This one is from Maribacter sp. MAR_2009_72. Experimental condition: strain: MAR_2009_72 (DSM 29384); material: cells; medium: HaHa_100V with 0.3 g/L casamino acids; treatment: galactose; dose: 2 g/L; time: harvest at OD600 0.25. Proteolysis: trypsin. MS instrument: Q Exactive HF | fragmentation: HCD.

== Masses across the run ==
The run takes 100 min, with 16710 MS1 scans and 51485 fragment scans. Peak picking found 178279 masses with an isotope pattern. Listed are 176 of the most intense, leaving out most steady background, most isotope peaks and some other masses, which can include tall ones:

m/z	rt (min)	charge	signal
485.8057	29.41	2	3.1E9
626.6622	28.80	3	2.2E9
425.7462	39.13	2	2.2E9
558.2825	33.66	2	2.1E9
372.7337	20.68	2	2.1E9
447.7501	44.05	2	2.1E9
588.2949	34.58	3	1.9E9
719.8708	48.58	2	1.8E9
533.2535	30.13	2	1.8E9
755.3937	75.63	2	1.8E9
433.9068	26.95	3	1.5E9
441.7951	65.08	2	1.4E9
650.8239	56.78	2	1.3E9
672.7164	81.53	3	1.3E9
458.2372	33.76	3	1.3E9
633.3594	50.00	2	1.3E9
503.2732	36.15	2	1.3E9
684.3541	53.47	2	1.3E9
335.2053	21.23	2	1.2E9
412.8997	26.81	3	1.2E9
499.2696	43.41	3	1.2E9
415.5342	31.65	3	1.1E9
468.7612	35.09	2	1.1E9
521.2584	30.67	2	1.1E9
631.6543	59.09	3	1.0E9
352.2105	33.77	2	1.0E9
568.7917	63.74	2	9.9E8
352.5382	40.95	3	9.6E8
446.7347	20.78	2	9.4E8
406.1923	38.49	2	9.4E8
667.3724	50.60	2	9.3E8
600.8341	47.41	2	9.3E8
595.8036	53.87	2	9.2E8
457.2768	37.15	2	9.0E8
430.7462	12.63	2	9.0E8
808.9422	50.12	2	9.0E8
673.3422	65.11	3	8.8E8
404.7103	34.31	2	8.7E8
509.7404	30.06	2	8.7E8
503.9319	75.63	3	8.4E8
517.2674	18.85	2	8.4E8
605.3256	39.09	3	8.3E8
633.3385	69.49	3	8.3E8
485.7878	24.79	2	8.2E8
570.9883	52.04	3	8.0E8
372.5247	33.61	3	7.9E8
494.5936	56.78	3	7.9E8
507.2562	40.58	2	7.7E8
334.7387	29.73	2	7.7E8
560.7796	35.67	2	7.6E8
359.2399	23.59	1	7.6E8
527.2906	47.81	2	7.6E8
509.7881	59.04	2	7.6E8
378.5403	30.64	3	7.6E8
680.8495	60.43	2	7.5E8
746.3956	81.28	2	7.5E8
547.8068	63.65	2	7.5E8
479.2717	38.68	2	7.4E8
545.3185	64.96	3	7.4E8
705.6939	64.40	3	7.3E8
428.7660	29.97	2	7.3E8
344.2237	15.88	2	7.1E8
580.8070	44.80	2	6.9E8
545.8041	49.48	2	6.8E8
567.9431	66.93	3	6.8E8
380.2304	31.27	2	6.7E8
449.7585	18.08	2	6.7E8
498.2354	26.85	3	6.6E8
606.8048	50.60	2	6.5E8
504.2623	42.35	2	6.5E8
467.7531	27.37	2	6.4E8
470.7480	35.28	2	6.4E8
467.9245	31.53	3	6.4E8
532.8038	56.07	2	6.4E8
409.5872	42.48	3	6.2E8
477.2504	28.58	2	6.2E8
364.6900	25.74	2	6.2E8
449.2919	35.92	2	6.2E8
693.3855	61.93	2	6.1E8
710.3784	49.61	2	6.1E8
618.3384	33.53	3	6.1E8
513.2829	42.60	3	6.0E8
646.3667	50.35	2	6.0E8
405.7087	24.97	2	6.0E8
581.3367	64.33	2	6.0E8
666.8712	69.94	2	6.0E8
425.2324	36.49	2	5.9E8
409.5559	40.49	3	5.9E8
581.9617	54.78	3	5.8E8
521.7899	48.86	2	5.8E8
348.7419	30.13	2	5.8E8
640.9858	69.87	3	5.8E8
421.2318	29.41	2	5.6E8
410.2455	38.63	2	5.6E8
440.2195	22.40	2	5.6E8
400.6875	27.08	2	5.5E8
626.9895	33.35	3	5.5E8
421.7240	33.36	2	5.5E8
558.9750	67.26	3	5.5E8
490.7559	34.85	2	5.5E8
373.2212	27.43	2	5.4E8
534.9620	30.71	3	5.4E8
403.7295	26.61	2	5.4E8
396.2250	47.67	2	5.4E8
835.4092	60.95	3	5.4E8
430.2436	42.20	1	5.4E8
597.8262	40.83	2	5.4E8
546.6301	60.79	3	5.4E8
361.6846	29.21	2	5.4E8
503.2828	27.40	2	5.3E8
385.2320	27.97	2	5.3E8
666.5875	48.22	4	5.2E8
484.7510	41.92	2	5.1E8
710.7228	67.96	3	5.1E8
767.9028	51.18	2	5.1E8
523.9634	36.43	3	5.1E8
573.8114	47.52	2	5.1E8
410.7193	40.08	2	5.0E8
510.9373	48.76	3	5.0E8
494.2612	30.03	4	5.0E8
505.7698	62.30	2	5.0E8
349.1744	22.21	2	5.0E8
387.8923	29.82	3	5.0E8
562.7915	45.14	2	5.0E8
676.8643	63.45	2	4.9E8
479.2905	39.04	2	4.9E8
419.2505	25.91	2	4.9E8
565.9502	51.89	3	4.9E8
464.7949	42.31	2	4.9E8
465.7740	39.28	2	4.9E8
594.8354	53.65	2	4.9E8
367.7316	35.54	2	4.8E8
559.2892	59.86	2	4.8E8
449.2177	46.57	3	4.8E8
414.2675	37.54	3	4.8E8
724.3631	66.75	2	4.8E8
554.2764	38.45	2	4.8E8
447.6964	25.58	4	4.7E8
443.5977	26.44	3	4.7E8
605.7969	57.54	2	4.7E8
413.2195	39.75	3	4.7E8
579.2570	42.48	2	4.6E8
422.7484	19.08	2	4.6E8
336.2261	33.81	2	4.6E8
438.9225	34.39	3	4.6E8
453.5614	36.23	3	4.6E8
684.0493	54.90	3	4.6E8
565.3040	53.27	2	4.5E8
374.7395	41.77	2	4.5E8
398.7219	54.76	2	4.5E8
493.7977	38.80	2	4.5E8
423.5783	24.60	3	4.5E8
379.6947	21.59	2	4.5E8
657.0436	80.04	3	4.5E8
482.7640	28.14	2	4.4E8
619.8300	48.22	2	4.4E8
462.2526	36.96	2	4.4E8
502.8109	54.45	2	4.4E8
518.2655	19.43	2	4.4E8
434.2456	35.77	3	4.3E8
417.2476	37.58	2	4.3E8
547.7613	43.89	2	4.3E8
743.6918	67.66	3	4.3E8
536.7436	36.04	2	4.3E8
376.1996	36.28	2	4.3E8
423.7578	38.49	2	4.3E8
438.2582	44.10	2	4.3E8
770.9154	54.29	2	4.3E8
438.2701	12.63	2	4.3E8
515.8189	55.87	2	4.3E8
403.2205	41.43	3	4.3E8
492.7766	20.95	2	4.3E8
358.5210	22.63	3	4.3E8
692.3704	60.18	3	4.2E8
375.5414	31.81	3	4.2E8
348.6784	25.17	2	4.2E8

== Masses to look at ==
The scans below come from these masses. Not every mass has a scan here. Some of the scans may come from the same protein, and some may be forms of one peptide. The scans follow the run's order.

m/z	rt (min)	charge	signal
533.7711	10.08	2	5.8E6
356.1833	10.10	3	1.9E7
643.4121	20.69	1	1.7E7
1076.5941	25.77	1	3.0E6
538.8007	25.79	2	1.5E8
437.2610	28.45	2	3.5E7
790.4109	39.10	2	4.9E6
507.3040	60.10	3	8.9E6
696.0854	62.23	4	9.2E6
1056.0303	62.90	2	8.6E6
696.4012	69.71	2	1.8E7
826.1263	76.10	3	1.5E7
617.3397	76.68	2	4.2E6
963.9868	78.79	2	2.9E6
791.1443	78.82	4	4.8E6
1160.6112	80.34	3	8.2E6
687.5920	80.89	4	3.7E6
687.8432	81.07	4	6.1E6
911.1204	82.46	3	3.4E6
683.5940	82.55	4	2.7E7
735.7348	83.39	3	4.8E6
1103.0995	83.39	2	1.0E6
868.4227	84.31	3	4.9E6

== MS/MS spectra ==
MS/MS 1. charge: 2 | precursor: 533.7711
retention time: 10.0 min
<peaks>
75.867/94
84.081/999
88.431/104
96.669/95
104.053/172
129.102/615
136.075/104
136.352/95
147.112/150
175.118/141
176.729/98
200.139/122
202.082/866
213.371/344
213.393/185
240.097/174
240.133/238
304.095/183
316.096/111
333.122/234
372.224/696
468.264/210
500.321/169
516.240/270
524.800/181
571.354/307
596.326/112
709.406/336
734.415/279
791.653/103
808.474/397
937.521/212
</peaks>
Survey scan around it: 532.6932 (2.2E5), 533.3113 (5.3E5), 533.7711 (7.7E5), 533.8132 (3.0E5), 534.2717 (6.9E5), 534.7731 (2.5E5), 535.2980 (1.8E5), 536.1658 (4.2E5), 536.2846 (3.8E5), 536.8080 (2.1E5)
Call: SNMYAKPQK
Estimated probability: 99%
Next best: -
Explained peaks: 84.08 (Imm-K-NH3) | 104.05 (Imm-M) | 129.10 (y1-H2O+) | 136.08 (Imm-Y) | 147.11 (y1+) | 202.08 (b2+) | 316.10 (b3-NH3+) | 333.12 (b3+) | 372.22 (y3+) | 500.32 (y4+) | 571.35 (y5+) | 734.42 (y6+)

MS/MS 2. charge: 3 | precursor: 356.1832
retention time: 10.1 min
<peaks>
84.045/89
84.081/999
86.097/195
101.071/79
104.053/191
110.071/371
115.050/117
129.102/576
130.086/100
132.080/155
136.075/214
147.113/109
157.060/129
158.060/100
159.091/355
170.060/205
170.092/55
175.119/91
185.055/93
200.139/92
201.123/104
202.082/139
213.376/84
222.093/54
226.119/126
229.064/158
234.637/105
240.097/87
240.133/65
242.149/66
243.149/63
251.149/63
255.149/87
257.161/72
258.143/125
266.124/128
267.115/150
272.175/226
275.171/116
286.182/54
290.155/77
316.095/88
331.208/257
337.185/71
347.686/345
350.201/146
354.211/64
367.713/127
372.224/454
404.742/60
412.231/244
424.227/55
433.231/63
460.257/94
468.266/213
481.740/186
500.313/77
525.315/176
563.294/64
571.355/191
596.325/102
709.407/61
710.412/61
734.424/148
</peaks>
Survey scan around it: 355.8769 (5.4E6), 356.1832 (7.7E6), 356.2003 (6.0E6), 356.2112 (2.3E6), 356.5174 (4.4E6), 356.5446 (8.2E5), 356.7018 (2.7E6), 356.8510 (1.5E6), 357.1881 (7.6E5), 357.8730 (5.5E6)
Same neutral mass as scan 1, at another charge and at about the same time. Shared peaks include scan 1's b2+, y1+, y3+, y4+, y5+ and y6+.
Call: SNMYAKPQK
Estimated probability: 99%
Next best: -
Explained peaks: 84.05 (Imm-Q-NH3) | 84.08 (Imm-K-NH3) | 101.07 (Imm-Q) | 104.05 (Imm-M) | 129.10 (y1-H2O+) | 130.09 (y1-NH3+) | 136.08 (Imm-Y) | 147.11 (y1+) | 185.06 (b2-NH3+) | 202.08 (b2+) | 242.15 (y4-NH3++) | 257.16 (y2-H2O+) | 258.14 (y2-NH3+) | 275.17 (y2+) | 286.18 (y5++) | 316.10 (b3-NH3+) | 354.21 (y3-H2O+) | 367.71 (y6++) | 372.22 (y3+) | 433.23 (y7++) | 460.26 (int(YAKP)) | 481.74 (y8-NH3++) | 500.31 (y4+) | 571.36 (y5+) | 734.42 (y6+)

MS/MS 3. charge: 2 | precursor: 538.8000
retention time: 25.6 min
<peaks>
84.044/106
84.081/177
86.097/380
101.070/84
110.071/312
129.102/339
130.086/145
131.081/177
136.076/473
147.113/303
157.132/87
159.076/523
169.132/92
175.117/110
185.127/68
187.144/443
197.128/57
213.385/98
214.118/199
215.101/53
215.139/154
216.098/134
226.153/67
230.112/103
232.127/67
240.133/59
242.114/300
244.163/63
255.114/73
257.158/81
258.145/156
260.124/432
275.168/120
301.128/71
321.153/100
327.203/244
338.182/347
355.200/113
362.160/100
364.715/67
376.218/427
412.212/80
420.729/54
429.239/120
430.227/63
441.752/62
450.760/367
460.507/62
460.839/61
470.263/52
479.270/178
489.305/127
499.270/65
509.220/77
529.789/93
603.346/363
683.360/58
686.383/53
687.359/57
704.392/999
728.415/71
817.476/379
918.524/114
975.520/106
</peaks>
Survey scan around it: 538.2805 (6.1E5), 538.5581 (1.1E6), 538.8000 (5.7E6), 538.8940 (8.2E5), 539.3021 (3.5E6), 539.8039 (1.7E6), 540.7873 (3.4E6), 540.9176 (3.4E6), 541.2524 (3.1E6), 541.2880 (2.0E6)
Call: TGTLTNITQK
Estimated probability: 99%
Next best: -
Explained peaks: 84.04 (Imm-Q-NH3) | 84.08 (Imm-K-NH3) | 86.10 (Imm-L/I) | 101.07 (Imm-Q) | 129.10 (y1-H2O+) | 130.09 (y1-NH3+) | 131.08 (a2+) | 147.11 (y1+) | 159.08 (b2+) | 187.14 (int(TL-CO)) | 197.13 (int(TL-H2O)) | 215.14 (int(TL)) | 216.10 (int(TN)) | 230.11 (int(TQ)) | 232.13 (a3+) | 242.11 (b3-H2O+) | 257.16 (y2-H2O+) | 258.15 (y2-NH3+) | 260.12 (b3+) | 275.17 (y2+) | 355.20 (b4-H2O+) | 376.22 (y3+) | 430.23 (int(TLTN)) | 450.76 (y8-H2O++) | 479.27 (y9-H2O++) | 489.31 (y4+) | 603.35 (y5+) | 686.38 (y6-H2O+) | 687.36 (y6-NH3+) | 704.39 (y6+) | 817.48 (y7+) | 918.52 (y8+)

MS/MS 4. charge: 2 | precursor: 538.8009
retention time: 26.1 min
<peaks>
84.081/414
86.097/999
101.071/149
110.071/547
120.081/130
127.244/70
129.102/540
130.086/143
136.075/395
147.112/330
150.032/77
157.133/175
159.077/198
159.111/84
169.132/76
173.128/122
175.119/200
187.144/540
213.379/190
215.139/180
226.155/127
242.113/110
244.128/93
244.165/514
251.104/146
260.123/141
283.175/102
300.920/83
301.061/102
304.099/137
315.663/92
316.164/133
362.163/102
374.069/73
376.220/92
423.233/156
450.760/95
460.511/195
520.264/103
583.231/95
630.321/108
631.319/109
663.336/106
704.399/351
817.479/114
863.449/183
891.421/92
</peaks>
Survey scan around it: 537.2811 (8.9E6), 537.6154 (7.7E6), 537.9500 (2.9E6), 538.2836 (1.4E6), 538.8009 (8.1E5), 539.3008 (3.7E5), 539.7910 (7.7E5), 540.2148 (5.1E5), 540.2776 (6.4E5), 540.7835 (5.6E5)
Same precursor as scan 3. Recurring here: scan 3's b2+, b3+, y1+, y3+, y6+ and y7+.
Call: TGTLTNITQK
Estimated probability: 99%
Next best: -
Explained peaks: 84.08 (Imm-K-NH3) | 86.10 (Imm-L/I) | 101.07 (Imm-Q) | 129.10 (y1-H2O+) | 130.09 (y1-NH3+) | 147.11 (y1+) | 159.08 (b2+) | 242.11 (b3-H2O+) | 260.12 (b3+) | 376.22 (y3+) | 450.76 (y8-H2O++) | 704.40 (y6+) | 817.48 (y7+)

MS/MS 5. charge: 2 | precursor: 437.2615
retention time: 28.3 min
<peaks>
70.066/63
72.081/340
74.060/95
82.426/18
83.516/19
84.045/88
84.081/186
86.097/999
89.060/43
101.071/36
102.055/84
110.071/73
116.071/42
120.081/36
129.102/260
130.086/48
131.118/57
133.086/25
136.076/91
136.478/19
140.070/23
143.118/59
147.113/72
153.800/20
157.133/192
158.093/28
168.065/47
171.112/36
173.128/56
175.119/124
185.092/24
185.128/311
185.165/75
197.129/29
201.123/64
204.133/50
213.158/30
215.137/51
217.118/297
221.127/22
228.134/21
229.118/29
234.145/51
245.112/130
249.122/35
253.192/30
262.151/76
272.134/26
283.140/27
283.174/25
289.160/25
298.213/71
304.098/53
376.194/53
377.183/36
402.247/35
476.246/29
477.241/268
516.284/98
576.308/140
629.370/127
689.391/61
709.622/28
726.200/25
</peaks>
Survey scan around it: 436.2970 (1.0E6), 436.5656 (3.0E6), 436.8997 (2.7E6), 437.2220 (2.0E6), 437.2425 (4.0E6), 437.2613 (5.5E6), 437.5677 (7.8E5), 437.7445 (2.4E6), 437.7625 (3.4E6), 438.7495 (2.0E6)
Call: IALVTGGSR
Estimated probability: 90%
Next best: -
Explained peaks: 72.08 (Imm-V) | 74.06 (Imm-T) | 86.10 (Imm-L/I) | 157.13 (a2+) | 158.09 (y1-NH3+) | 173.13 (int(VT-CO)) | 175.12 (y1+) | 185.13 (b2+) | 185.17 (int(LV-CO)) | 201.12 (int(VT)) | 213.16 (int(LV)) | 262.15 (y2+) | 298.21 (b3+) | 376.19 (y4+) | 477.24 (y5+) | 576.31 (y6+) | 689.39 (y7+)

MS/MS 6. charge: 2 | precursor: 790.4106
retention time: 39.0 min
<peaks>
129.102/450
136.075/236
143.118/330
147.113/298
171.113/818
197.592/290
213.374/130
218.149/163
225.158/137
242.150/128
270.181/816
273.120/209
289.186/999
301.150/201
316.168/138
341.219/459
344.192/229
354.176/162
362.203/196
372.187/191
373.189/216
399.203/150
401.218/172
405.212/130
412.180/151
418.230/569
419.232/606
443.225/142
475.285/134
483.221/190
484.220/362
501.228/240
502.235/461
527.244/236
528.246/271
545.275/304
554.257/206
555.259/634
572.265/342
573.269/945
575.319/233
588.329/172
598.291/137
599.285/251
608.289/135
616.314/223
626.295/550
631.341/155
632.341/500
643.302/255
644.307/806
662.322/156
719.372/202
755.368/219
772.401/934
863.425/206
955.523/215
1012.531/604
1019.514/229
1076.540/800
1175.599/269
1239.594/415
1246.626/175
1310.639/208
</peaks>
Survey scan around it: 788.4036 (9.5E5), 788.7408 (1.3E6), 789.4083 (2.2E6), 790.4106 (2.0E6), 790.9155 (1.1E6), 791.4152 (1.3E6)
Call: AVVAYGGVQM[+15.9949]GQLE[+14.0157]K
Estimated probability: 85%
Next best: another sequence or form, 15%
Explained peaks: 129.10 (y1-H2O+) | 136.08 (Imm-Y) | 143.12 (a2+) | 147.11 (y1+) | 171.11 (b2+) | 270.18 (b3+) | 341.22 (b4+) | 588.33 (y5+) | 863.43 (y7+) | 955.52 (y9-CH4SO+) | 1019.51 (y9+) | 1076.54 (y10+) | 1175.60 (y11-CH4SO+) | 1239.59 (y11+) | 1310.64 (y12+)

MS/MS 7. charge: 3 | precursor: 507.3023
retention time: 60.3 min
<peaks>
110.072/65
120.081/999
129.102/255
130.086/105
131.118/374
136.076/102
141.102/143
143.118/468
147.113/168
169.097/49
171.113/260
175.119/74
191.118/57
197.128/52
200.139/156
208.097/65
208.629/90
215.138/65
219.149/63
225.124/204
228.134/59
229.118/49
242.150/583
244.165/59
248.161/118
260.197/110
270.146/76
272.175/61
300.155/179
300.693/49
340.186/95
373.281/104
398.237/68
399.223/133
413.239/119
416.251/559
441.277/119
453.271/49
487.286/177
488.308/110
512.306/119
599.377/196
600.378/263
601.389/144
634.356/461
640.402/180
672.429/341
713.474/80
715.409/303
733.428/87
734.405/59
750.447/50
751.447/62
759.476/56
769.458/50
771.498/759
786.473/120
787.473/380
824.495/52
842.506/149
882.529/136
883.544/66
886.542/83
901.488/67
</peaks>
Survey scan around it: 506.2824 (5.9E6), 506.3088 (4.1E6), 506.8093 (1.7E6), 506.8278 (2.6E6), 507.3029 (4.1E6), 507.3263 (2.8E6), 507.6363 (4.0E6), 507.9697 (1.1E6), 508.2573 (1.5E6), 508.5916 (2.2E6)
Call: KLVIEGFVFAPATK
Estimated probability: 65%
Next best: KLVLEGFVFAPATK, 30%
Explained peaks (first sequence): 120.08 (Imm-F) | 129.10 (y1-H2O+) | 130.09 (y1-NH3+) | 147.11 (y1+) | 208.63 (y4++) | 248.16 (y2+) | 270.15 (int(PAT)) | 398.24 (y4-H2O+) | 399.22 (y4-NH3+) | 416.25 (y4+) | 487.29 (y5+) | 634.36 (y6+) | 640.40 (b6+) | 715.41 (y7-H2O+) | 733.43 (y7+) | 759.48 (a7+) | 769.46 (b7-H2O+) | 787.47 (b7+) | 886.54 (b8+)
Another precursor seems to contribute: GLEIPELIK, 2+, precursor 506.31. Ions: 171.11 (b2+) | 260.20 (y2+) | 300.16 (b3+) | 373.28 (y3+) | 413.24 (b4+) | 599.38 (y5+)

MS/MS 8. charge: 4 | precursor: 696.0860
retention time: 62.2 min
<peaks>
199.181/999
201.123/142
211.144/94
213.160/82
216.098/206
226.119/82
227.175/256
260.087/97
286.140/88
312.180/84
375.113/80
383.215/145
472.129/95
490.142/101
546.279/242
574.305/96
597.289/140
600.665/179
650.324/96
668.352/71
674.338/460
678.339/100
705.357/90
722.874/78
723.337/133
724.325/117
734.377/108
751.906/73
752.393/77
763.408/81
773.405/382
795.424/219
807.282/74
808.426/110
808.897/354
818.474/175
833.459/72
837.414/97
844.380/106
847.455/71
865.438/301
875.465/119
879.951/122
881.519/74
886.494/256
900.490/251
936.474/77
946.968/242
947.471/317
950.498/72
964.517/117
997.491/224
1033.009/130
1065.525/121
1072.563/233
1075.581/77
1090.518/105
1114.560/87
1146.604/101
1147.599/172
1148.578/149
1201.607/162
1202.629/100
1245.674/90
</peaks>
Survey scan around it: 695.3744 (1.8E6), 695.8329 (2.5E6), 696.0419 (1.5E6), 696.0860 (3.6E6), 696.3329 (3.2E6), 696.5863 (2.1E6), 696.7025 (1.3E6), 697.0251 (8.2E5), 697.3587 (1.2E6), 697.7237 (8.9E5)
Call: LISGDDDATYLGDDKEWLVQYAHR with an M+1 precursor
Estimated probability: 99%
Next best: -
Explained peaks: 199.18 (a2+) | 201.12 (int(IS)) | 213.16 (int(LV)) | 227.18 (b2+) | 260.09 (int(SGD)) | 286.14 (int(LGD)) | 312.18 (y2+) | 375.11 (int(SGDD)) | 383.22 (y3+) | 546.28 (y4+) | 674.34 (y5+) | 722.87 (y11++) | 773.41 (y6+) | 808.90 (y13++) | 865.44 (y14++) | 886.49 (y7+) | 946.97 (y15++) | 947.47 (y15++ 13C) | 997.49 (y16++) | 1033.01 (y17++) | 1072.56 (y8+) | 1090.52 (y18++) | 1201.61 (y9+)

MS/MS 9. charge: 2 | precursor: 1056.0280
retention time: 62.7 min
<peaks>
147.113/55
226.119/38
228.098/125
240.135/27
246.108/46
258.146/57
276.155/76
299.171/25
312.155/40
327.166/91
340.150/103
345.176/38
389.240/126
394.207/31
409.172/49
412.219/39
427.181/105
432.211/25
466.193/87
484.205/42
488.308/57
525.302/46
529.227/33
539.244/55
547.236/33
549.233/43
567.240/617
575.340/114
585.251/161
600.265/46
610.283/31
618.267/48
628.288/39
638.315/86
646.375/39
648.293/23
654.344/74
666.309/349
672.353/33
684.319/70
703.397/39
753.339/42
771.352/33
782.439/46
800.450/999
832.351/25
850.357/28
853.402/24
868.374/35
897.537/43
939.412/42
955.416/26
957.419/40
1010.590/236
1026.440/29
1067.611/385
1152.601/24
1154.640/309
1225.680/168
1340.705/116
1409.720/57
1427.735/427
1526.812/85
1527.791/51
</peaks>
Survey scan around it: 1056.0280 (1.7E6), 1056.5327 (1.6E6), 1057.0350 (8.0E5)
Call: none found

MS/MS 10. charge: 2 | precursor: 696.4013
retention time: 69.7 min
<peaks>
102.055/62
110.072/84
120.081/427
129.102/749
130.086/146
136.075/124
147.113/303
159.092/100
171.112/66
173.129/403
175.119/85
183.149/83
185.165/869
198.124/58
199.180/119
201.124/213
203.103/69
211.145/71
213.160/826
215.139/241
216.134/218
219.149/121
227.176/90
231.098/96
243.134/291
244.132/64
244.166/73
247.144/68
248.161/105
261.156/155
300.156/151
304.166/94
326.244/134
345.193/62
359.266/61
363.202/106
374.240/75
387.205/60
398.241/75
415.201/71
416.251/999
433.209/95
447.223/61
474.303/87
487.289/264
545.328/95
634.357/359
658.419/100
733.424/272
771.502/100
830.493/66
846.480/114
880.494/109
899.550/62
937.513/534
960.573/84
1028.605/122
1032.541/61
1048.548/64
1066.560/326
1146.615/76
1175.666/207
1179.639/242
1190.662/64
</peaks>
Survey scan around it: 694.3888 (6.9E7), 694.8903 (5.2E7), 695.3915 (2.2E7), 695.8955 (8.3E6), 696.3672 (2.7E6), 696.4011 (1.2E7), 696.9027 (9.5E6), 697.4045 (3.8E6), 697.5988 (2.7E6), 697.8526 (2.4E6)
Call: LVIEGFVFAPATK
Estimated probability: 65%
Next best: LVLEGFVFAPATK, 30%
Explained peaks (first sequence): 102.06 (Imm-E) | 120.08 (Imm-F) | 129.10 (y1-H2O+) | 130.09 (y1-NH3+) | 147.11 (y1+) | 185.17 (a2+) | 213.16 (b2+) | 215.14 (int(IE-CO)) | 219.15 (int(FV-CO)) | 243.13 (int(IE)) | 247.14 (int(FV)) | 248.16 (y2+) | 300.16 (int(IEG)) | 304.17 (int(GFV)) | 326.24 (b3+) | 387.21 (int(FAPA)) | 398.24 (y4-H2O+) | 416.25 (y4+) | 433.21 (int(EGFV)) | 447.22 (int(IEGF)) | 487.29 (y5+) | 634.36 (y6+) | 733.42 (y7+) | 880.49 (y8+) | 937.51 (y9+) | 1048.55 (y10-H2O+) | 1066.56 (y10+) | 1179.64 (y11+)

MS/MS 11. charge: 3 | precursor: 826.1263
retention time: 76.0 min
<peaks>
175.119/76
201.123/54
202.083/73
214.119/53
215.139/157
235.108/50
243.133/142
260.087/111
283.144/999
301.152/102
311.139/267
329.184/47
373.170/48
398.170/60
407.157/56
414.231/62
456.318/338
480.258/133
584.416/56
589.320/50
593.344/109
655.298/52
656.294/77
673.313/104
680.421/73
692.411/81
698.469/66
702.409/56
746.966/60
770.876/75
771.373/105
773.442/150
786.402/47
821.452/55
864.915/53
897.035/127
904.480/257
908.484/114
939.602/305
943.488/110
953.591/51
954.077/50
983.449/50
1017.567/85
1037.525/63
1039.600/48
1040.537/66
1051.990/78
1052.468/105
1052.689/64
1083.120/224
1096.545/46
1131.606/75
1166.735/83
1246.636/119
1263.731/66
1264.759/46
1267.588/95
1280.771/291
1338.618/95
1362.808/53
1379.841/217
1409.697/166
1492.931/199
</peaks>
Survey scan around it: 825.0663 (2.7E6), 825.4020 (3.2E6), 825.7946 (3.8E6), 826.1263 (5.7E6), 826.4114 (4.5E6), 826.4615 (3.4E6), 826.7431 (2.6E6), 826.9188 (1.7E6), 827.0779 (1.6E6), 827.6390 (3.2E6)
Call: YFSGDISNVLVNNLLGANKPLVK with an M+1 precursor
Estimated probability: 99%
Next best: -
Explained peaks: 201.12 (int(IS)) | 202.08 (int(SN)) | 214.12 (int(NV)) | 235.11 (int(FS)) | 260.09 (int(SGD)) | 283.14 (a2+) | 301.15 (int(SNV)) | 311.14 (b2+) | 373.17 (int(SGDI)) | 398.17 (b3+) | 407.16 (int(FSGD)) | 456.32 (y4+) | 584.42 (y5+) | 698.47 (y6+) | 746.97 (y14++) | 897.04 (y17++) | 939.60 (y9+) | 953.59 (y18++) | 983.45 (b9+) | 1039.60 (y20++) | 1052.69 (y10+) | 1083.12 (y21++) | 1096.55 (b10+) | 1166.74 (y11+) | 1263.73 (y12-NH3+) | 1280.77 (y12+) | 1362.81 (y13-NH3+) | 1379.84 (y13+) | 1492.93 (y14+)

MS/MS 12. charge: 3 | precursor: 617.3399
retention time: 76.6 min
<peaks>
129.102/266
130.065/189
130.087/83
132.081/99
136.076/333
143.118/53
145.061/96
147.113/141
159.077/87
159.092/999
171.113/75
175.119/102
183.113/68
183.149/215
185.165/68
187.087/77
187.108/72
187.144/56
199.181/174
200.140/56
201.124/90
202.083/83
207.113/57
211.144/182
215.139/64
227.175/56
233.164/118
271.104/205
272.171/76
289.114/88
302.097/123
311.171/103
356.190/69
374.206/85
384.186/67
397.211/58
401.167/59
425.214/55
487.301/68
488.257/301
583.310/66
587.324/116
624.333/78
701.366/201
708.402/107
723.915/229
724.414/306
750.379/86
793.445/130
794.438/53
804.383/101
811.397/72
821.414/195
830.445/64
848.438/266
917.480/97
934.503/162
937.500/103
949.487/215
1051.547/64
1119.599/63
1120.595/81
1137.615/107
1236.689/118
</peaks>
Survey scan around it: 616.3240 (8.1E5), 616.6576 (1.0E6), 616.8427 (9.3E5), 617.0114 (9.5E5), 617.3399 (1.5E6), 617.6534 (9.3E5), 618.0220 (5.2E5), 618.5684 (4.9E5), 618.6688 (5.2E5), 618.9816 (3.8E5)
Call: SGGSIPIVSLFEKELGSK with an M+2 precursor
Estimated probability: 90%
Next best: -
Explained peaks: 129.10 (y1-H2O+) | 130.09 (y1-NH3+) | 145.06 (b2+) | 147.11 (y1+) | 202.08 (b3+) | 271.10 (b4-H2O+) | 289.11 (b4+) | 384.19 (b5-H2O+) | 723.92 (y13++) | 724.41 (y13++ 13C) | 937.50 (y8+) | 1119.60 (y10-H2O+) | 1120.60 (y10-NH3+) | 1137.62 (y10+) | 1236.69 (y11+)

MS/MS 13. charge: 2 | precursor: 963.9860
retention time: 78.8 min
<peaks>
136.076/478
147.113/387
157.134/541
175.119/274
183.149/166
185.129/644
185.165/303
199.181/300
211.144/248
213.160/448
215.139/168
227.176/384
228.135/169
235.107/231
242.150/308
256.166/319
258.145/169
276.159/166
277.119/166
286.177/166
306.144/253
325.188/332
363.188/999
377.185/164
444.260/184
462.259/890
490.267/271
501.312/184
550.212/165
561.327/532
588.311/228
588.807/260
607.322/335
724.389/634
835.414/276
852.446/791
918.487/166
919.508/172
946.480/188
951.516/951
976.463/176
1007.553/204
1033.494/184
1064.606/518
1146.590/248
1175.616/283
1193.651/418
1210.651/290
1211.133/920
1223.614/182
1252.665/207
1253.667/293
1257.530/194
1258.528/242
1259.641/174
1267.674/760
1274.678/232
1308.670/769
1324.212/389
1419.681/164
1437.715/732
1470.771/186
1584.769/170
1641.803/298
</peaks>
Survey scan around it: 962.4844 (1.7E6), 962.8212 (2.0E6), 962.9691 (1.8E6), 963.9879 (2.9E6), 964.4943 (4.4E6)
Call: no reliable match

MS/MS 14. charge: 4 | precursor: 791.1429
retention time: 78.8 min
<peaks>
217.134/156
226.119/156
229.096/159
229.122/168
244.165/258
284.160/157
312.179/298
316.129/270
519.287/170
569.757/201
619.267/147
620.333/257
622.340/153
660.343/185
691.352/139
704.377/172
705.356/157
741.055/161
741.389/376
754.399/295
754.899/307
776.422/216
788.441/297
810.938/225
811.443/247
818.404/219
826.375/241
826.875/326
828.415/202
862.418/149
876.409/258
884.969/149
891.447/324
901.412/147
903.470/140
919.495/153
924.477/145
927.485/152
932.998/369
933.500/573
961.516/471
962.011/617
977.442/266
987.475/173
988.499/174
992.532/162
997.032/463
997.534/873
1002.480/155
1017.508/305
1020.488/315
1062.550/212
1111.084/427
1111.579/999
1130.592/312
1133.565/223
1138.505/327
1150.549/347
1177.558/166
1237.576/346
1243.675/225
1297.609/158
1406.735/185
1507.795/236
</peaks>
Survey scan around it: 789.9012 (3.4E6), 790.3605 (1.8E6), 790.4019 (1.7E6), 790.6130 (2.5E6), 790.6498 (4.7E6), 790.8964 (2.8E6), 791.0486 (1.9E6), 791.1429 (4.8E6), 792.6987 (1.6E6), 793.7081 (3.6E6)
Call: GIWEMSAYPMAGPFLTYIINDKENNRK with an M+3 precursor
Estimated probability: 99%
Next best: -
Explained peaks: 226.12 (int(AGP)) | 622.34 (y10++) | 660.34 (y5+) | 741.06 (y19+++) | 741.39 (y19+++ 13C) | 754.40 (y12++) | 754.90 (y12++ 13C) | 788.44 (y6+) | 810.94 (y13++) | 811.44 (y13++ 13C) | 903.47 (y7+) | 924.48 (y15-NH3++) | 933.00 (y15++) | 933.50 (y15++ 13C) | 961.52 (y16++) | 962.01 (y16++ 13C) | 997.03 (y17++) | 997.53 (y17++ 13C) | 1017.51 (y8+) | 1062.55 (y18++) | 1111.08 (y19++) | 1111.58 (y19++ 13C) | 1130.59 (y9+) | 1243.68 (y10+) | 1406.74 (y11+) | 1507.80 (y12+)

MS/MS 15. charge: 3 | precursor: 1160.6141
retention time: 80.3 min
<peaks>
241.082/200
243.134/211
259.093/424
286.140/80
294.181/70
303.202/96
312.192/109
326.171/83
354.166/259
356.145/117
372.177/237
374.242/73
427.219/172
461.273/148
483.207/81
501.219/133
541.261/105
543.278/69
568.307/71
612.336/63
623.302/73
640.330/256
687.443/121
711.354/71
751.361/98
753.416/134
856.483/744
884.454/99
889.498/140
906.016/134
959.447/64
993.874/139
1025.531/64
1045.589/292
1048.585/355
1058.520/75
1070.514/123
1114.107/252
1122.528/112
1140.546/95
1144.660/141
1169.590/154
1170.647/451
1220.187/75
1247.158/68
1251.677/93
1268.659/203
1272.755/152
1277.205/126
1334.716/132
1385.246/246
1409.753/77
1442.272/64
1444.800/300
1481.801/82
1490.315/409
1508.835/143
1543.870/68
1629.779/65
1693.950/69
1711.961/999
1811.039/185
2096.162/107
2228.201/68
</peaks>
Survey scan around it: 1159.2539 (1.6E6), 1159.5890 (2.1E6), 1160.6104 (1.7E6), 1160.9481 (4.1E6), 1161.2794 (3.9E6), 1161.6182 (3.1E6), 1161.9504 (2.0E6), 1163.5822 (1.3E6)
Call: unassigned

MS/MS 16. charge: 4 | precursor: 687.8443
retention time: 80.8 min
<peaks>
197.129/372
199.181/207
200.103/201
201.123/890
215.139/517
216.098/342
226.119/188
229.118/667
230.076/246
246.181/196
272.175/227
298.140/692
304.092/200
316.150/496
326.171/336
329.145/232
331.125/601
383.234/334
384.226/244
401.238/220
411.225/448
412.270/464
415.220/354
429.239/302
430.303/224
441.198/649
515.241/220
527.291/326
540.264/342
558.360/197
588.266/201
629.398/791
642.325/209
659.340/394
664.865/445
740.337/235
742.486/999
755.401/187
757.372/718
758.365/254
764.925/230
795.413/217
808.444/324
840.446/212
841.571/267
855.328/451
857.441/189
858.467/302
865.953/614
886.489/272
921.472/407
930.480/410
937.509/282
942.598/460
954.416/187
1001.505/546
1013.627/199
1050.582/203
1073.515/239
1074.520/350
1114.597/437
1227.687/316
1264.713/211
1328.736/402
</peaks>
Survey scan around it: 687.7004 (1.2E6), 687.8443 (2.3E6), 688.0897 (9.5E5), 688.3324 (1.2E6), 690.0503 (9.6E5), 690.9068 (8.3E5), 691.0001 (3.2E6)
Call: IDSIVNDMEDSSITLIDM[+15.9949]LVDHKK with an M+1 precursor
Estimated probability: 98%
Next best: -
Explained peaks: 197.13 (int(IT-H2O)) | 201.12 (a2+) | 215.14 (int(IT)) | 229.12 (b2+) | 230.08 (int(ND)) | 298.14 (b3-H2O+) | 316.15 (b3+) | 329.15 (int(VND)) | 401.24 (a4+) | 411.23 (b4-H2O+) | 412.27 (y3+) | 415.22 (int(DSIV)) | 429.24 (b4+) | 527.29 (y4+) | 664.87 (y11++) | 740.34 (b7-NH3+) | 757.37 (b7+) | 764.93 (y13++) | 808.44 (y14++) | 857.44 (y15-NH3++) | 865.95 (y15++) | 886.49 (y7+) | 921.47 (y16-H2O++) | 930.48 (y16++) | 937.51 (y8-CH4SO+) | 1001.51 (y8+) | 1114.60 (y9+) | 1227.69 (y10+) | 1328.74 (y11+)

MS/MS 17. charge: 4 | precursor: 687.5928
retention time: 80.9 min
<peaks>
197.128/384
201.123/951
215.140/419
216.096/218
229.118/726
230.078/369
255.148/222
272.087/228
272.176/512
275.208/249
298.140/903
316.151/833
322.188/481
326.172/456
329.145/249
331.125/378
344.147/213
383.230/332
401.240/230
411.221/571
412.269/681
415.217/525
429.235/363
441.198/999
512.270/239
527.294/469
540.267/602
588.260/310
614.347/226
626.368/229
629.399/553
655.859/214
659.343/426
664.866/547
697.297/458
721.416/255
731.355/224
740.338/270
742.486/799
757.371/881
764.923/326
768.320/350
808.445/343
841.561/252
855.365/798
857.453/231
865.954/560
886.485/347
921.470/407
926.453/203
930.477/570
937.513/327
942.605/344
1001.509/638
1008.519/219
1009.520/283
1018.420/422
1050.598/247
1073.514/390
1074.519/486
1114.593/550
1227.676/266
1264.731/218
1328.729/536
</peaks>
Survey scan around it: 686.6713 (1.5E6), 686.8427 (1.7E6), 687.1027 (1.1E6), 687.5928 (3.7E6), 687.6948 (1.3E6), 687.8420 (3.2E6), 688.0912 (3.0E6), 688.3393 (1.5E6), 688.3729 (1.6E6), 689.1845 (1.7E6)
Call: IDSIVNDMEDSSITLIDM[+15.9949]LVDHKK
Estimated probability: 99%
Next best: -
Explained peaks: 197.13 (int(IT-H2O)) | 201.12 (a2+) | 215.14 (int(IT)) | 229.12 (b2+) | 230.08 (int(ND)) | 255.15 (y4-H2O++) | 275.21 (y2+) | 298.14 (b3-H2O+) | 316.15 (b3+) | 329.15 (int(VND)) | 401.24 (a4+) | 411.22 (b4-H2O+) | 412.27 (y3+) | 415.22 (int(DSIV)) | 429.24 (b4+) | 527.29 (y4+) | 614.35 (y10++) | 626.37 (y5+) | 655.86 (y11-H2O++) | 664.87 (y11++) | 721.42 (y12++) | 740.34 (b7-NH3+) | 757.37 (b7+) | 764.92 (y13++) | 808.45 (y14++) | 865.95 (y15++) | 886.49 (y7+) | 921.47 (y16-H2O++) | 930.48 (y16++) | 937.51 (y8-CH4SO+) | 1001.51 (y8+) | 1050.60 (y9-CH4SO+) | 1114.59 (y9+) | 1227.68 (y10+) | 1264.73 (y11-CH4SO+) | 1328.73 (y11+)
Another precursor seems to contribute: TNDLAGDGTTTATVLAQAIVK, 3+, precursor 687.37. Ions: 331.13 (b3+) | 629.40 (y6+) | 742.49 (y7+) | 942.61 (y9+)

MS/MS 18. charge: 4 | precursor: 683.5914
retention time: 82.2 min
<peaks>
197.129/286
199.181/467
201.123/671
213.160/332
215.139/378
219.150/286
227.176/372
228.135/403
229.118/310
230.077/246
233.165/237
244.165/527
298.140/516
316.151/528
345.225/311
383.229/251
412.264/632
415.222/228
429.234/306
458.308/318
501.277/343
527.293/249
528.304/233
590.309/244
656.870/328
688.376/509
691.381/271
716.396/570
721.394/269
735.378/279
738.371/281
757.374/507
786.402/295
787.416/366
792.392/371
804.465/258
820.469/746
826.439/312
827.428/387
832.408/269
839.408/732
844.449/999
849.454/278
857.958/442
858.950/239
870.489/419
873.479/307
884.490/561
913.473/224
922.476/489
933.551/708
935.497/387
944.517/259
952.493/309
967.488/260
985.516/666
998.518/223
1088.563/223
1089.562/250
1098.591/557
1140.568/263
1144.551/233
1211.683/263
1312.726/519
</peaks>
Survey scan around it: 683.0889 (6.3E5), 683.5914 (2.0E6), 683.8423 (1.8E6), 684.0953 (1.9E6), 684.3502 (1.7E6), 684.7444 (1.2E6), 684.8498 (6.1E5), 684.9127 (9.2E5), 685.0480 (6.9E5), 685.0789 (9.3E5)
Against scan 17, this peptide measures about 16.01 Da lighter. The peaks in common include scan 17's b2+, b3+, b4+, b7+, y3+ and y4+. Shifted by that mass: that scan's y7+ to 870.49, y8+ to 985.52, y9+ to 1098.59, y10+ to 1211.68, y11+ to 1312.73.
Call: IDSIVNDMEDSSITLIDMLVDHKK
Estimated probability: 99%
Next best: -
Explained peaks: 201.12 (a2+) | 229.12 (b2+) | 298.14 (b3-H2O+) | 316.15 (b3+) | 412.26 (y3+) | 415.22 (int(DSIV)) | 429.23 (b4+) | 527.29 (y4+) | 528.30 (b5+) | 656.87 (y11++) | 757.37 (b7+) | 857.96 (y15++) | 870.49 (y7+) | 913.47 (y16-H2O++) | 922.48 (y16++) | 985.52 (y8+) | 1098.59 (y9+) | 1211.68 (y10+) | 1312.73 (y11+)

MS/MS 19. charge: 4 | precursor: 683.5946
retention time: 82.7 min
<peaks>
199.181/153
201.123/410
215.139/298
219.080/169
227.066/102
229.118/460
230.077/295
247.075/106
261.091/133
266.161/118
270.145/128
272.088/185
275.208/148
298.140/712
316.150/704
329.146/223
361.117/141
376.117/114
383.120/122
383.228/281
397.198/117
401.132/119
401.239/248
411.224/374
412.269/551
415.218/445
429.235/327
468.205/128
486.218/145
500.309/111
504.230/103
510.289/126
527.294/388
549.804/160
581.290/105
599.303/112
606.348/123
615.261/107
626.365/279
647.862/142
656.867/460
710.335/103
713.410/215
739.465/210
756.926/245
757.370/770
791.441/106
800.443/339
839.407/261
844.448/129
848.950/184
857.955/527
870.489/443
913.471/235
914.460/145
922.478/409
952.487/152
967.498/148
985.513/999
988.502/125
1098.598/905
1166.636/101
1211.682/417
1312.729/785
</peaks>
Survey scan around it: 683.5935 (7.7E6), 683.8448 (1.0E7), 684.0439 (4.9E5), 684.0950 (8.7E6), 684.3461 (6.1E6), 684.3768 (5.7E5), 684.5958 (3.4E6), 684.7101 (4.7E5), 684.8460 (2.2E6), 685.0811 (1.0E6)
Same precursor as scan 18. Recurring here: that scan's y7+, y8+, y9+, y10+, y11+, y11++, y15++ and y16++.
Call: IDSIVNDMEDSSITLIDMLVDHKK
Estimated probability: 99%
Next best: -
Explained peaks: 201.12 (a2+) | 215.14 (int(IT)) | 219.08 (int(DM-CO)) | 229.12 (b2+) | 230.08 (int(ND)) | 247.08 (int(DM)) | 261.09 (int(ME)) | 266.16 (int(HK)) | 275.21 (y2+) | 298.14 (b3-H2O+) | 316.15 (b3+) | 329.15 (int(VND)) | 361.12 (int(NDM)) | 376.12 (int(DME)) | 401.24 (a4+) | 411.22 (b4-H2O+) | 412.27 (y3+) | 415.22 (int(DSIV)) | 429.24 (b4+) | 510.29 (b5-H2O+) | 527.29 (y4+) | 549.80 (y9++) | 606.35 (y10++) | 626.37 (y5+) | 647.86 (y11-H2O++) | 656.87 (y11++) | 713.41 (y12++) | 756.93 (y13++) | 757.37 (b7+) | 791.44 (y14-H2O++) | 800.44 (y14++) | 848.95 (y15-H2O++) | 857.96 (y15++) | 870.49 (y7+) | 913.47 (y16-H2O++) | 922.48 (y16++) | 967.50 (y8-H2O+) | 985.51 (y8+) | 1098.60 (y9+) | 1211.68 (y10+) | 1312.73 (y11+)

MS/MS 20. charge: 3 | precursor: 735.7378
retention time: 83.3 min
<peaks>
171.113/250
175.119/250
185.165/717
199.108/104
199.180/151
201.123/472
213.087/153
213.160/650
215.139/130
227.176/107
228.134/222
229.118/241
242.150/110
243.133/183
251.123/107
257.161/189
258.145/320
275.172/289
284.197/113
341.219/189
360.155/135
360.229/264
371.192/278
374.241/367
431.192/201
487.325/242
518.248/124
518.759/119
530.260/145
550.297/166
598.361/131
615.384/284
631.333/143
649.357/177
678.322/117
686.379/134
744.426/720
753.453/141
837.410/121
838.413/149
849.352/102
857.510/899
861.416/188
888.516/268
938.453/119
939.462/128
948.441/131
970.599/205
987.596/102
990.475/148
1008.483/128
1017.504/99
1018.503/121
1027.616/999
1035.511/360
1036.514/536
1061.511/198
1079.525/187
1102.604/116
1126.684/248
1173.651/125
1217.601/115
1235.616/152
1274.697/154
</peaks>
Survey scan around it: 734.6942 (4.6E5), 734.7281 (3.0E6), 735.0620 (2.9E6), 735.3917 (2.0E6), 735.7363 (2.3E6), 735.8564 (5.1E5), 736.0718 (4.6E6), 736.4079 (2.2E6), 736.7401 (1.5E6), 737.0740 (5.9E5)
Call: IVFMGTPDFAVGILEQLVQK
Estimated probability: 99%
Next best: -
Explained peaks: 171.11 (int(AV)) | 185.17 (a2+) | 199.11 (int(TP)) | 199.18 (int(IL-CO)) | 213.09 (int(PD)) | 213.16 (b2+) | 215.14 (int(LE-CO)) | 227.18 (int(IL)) | 228.13 (int(VQ)) | 242.15 (int(QL)) | 243.13 (int(LE)) | 257.16 (y2-H2O+) | 258.15 (y2-NH3+) | 275.17 (y2+) | 284.20 (int(GIL)) | 341.22 (int(QLV)) | 360.16 (int(PDF)) | 360.23 (b3+) | 371.19 (int(LEQ)) | 374.24 (y3+) | 431.19 (int(PDFA)) | 487.33 (y4+) | 530.26 (int(PDFAV)) | 598.36 (y5-NH3+) | 615.38 (y5+) | 631.33 (b6-H2O+) | 744.43 (y6+) | 857.51 (y7+) | 861.42 (b8+) | 970.60 (y8+) | 990.48 (b9-H2O+) | 1008.48 (b9+) | 1027.62 (y9+) | 1061.51 (b10-H2O+) | 1079.53 (b10+) | 1126.68 (y10+) | 1217.60 (b12-H2O+) | 1235.62 (b12+)
Another precursor seems to contribute: DIIGGILAVTDVPTTADFLDR, 3+, precursor 734.73. Ions: 175.12 (y1+) | 229.12 (b2+) | 550.30 (y4+) | 753.45 (b8+) | 837.41 (y7+) | 938.45 (y8+) | 1035.51 (y9+)

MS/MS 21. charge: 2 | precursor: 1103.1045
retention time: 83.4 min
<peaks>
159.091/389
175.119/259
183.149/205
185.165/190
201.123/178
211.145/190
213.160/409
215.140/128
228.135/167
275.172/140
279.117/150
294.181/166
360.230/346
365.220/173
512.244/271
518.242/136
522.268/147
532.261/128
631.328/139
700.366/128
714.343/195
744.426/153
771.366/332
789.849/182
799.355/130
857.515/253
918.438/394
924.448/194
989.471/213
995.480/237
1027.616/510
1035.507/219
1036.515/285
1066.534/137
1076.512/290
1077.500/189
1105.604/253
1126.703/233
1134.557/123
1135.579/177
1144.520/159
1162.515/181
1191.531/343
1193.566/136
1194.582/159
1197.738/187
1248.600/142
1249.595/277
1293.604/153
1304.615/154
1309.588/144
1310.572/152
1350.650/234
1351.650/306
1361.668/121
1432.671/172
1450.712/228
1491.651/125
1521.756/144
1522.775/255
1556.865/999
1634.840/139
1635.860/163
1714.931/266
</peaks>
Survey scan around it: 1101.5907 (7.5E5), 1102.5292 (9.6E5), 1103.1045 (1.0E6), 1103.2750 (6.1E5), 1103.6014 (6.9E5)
Same neutral mass as scan 20, at another charge and at about the same time. Recurring here: scan 20's b2+, b3+, y2+, y6+, y7+, y9+ and y10+.
Call: IVFMGTPDFAVGILEQLVQK
Estimated probability: 99%
Next best: -
Explained peaks: 185.17 (a2+) | 213.16 (b2+) | 228.14 (int(AVG)) | 275.17 (y2+) | 360.23 (b3+) | 631.33 (b6-H2O+) | 744.43 (y6+) | 857.52 (y7+) | 1027.62 (y9+) | 1126.70 (y10+) | 1197.74 (y11+) | 1556.87 (y14+) | 1714.93 (y16+)

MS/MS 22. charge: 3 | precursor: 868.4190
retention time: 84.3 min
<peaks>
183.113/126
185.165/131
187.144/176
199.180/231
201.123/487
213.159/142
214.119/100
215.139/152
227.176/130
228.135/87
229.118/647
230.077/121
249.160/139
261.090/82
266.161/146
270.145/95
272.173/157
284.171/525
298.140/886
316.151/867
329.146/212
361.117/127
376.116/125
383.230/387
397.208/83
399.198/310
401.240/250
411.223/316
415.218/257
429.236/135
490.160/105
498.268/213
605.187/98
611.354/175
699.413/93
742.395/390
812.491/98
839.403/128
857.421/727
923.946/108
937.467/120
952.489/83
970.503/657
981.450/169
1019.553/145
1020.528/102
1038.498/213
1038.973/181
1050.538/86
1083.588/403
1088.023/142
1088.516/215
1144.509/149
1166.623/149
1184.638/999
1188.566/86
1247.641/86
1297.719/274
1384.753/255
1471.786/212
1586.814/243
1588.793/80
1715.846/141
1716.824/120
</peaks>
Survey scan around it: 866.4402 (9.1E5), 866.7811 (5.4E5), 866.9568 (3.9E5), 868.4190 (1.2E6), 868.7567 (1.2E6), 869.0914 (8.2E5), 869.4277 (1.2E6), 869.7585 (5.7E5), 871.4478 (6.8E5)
Against scan 18, the neutral mass is about 128.10 Da lighter. Recurring here: scan 18's b2+, b3+ and b4+. Moved by the same mass: scan 18's y3+ to 284.17 (y2+ here), y4+ to 399.20 (y3+ here), y7+ to 742.40 (y6+ here), y8+ to 857.42 (y7+ here), y9+ to 970.50 (y8+ here).
Call: IDSIVNDMEDSSITLIDMLVDHK
Estimated probability: 90%
Next best: -
Explained peaks: 185.17 (int(IV-CO)) | 187.14 (int(IT-CO)) | 199.18 (int(LI-CO)) | 201.12 (a2+) | 213.16 (int(IV)) | 214.12 (int(VN)) | 215.14 (int(IT)) | 227.18 (int(LI)) | 229.12 (b2+) | 230.08 (int(ND)) | 261.09 (int(ME)) | 266.16 (y2-H2O+) | 284.17 (y2+) | 298.14 (b3-H2O+) | 316.15 (b3+) | 329.15 (int(VND)) | 361.12 (int(NDM)) | 376.12 (int(DME)) | 399.20 (y3+) | 401.24 (a4+) | 411.22 (b4-H2O+) | 415.22 (int(DSIV)) | 429.24 (b4+) | 490.16 (int(NDME)) | 498.27 (y4+) | 611.35 (y5+) | 742.40 (y6+) | 839.40 (y7-H2O+) | 857.42 (y7+) | 923.95 (y16++) | 952.49 (y8-H2O+) | 970.50 (y8+) | 1038.50 (y18++) | 1083.59 (y9+) | 1088.02 (y19++) | 1088.52 (y19++ 13C) | 1166.62 (y10-H2O+) | 1184.64 (y10+) | 1297.72 (y11+) | 1384.75 (y12+) | 1471.79 (y13+) | 1586.81 (y14+) | 1715.85 (y15+)

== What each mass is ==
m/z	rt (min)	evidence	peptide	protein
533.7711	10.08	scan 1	SNMYAKPQK	DUF4837 domain-containing protein (A0ABY0UX81)
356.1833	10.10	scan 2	SNMYAKPQK	DUF4837 domain-containing protein (A0ABY0UX81)
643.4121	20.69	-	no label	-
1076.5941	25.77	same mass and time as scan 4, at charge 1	TGTLTNITQK	-
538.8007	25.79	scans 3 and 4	TGTLTNITQK	-
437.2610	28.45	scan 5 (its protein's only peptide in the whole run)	IALVTGGSR	NAD(P)-dependent dehydrogenase, short-chain alcohol dehydrogenase family (A0ABY0UCY7) (rests on one peptide)
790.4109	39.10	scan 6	AVVAYGGVQM[+15.9949]GQLE[+14.0157]K	Biopolymer transport protein ExbB (A0A1H4MPF8)
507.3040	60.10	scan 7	KLVIEGFVFAPATK (I or L uncertain)	DUF4837 domain-containing protein (A0ABY0UX81)
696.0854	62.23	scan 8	LISGDDDATYLGDDKEWLVQYAHR with an M+1 precursor	-
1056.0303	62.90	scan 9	no label	-
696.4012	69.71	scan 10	LVIEGFVFAPATK (I or L uncertain)	DUF4837 domain-containing protein (A0ABY0UX81)
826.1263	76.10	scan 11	YFSGDISNVLVNNLLGANKPLVK with an M+1 precursor	-
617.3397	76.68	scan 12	SGGSIPIVSLFEKELGSK with an M+2 precursor	-
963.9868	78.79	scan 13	no label	-
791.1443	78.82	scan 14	GIWEMSAYPMAGPFLTYIINDKENNRK with an M+3 precursor	DUF4837 domain-containing protein (A0ABY0UX81)
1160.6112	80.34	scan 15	no label	-
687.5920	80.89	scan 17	IDSIVNDMEDSSITLIDM[+15.9949]LVDHKK	Biopolymer transport protein ExbB (A0A1H4MPF8)
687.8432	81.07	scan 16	IDSIVNDMEDSSITLIDM[+15.9949]LVDHKK with an M+1 precursor	Biopolymer transport protein ExbB (A0A1H4MPF8)
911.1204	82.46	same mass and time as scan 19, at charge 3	IDSIVNDMEDSSITLIDMLVDHKK	Biopolymer transport protein ExbB (A0A1H4MPF8)
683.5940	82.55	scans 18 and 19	IDSIVNDMEDSSITLIDMLVDHKK	Biopolymer transport protein ExbB (A0A1H4MPF8)
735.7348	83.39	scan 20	IVFMGTPDFAVGILEQLVQK	-
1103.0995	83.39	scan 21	IVFMGTPDFAVGILEQLVQK	-
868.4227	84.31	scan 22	IDSIVNDMEDSSITLIDMLVDHK	Biopolymer transport protein ExbB (A0A1H4MPF8)

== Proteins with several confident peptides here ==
- Scans 1, 2, 7, 10 and 14: 4 peptides of DUF4837 domain-containing protein (SAMN05192545_3394, A0ABY0UX81, Maribacter dokdonensis). These scans cover residues 108-116 and 271-310 of its 334 residues.
- Scans 6, 16, 17, 18, 19 and 22: 3 peptides of Biopolymer transport protein ExbB (SAMN05192540_1707, A0A1H4MPF8, Maribacter dokdonensis). These scans cover residues 138-152 and 226-249 of its 249 residues.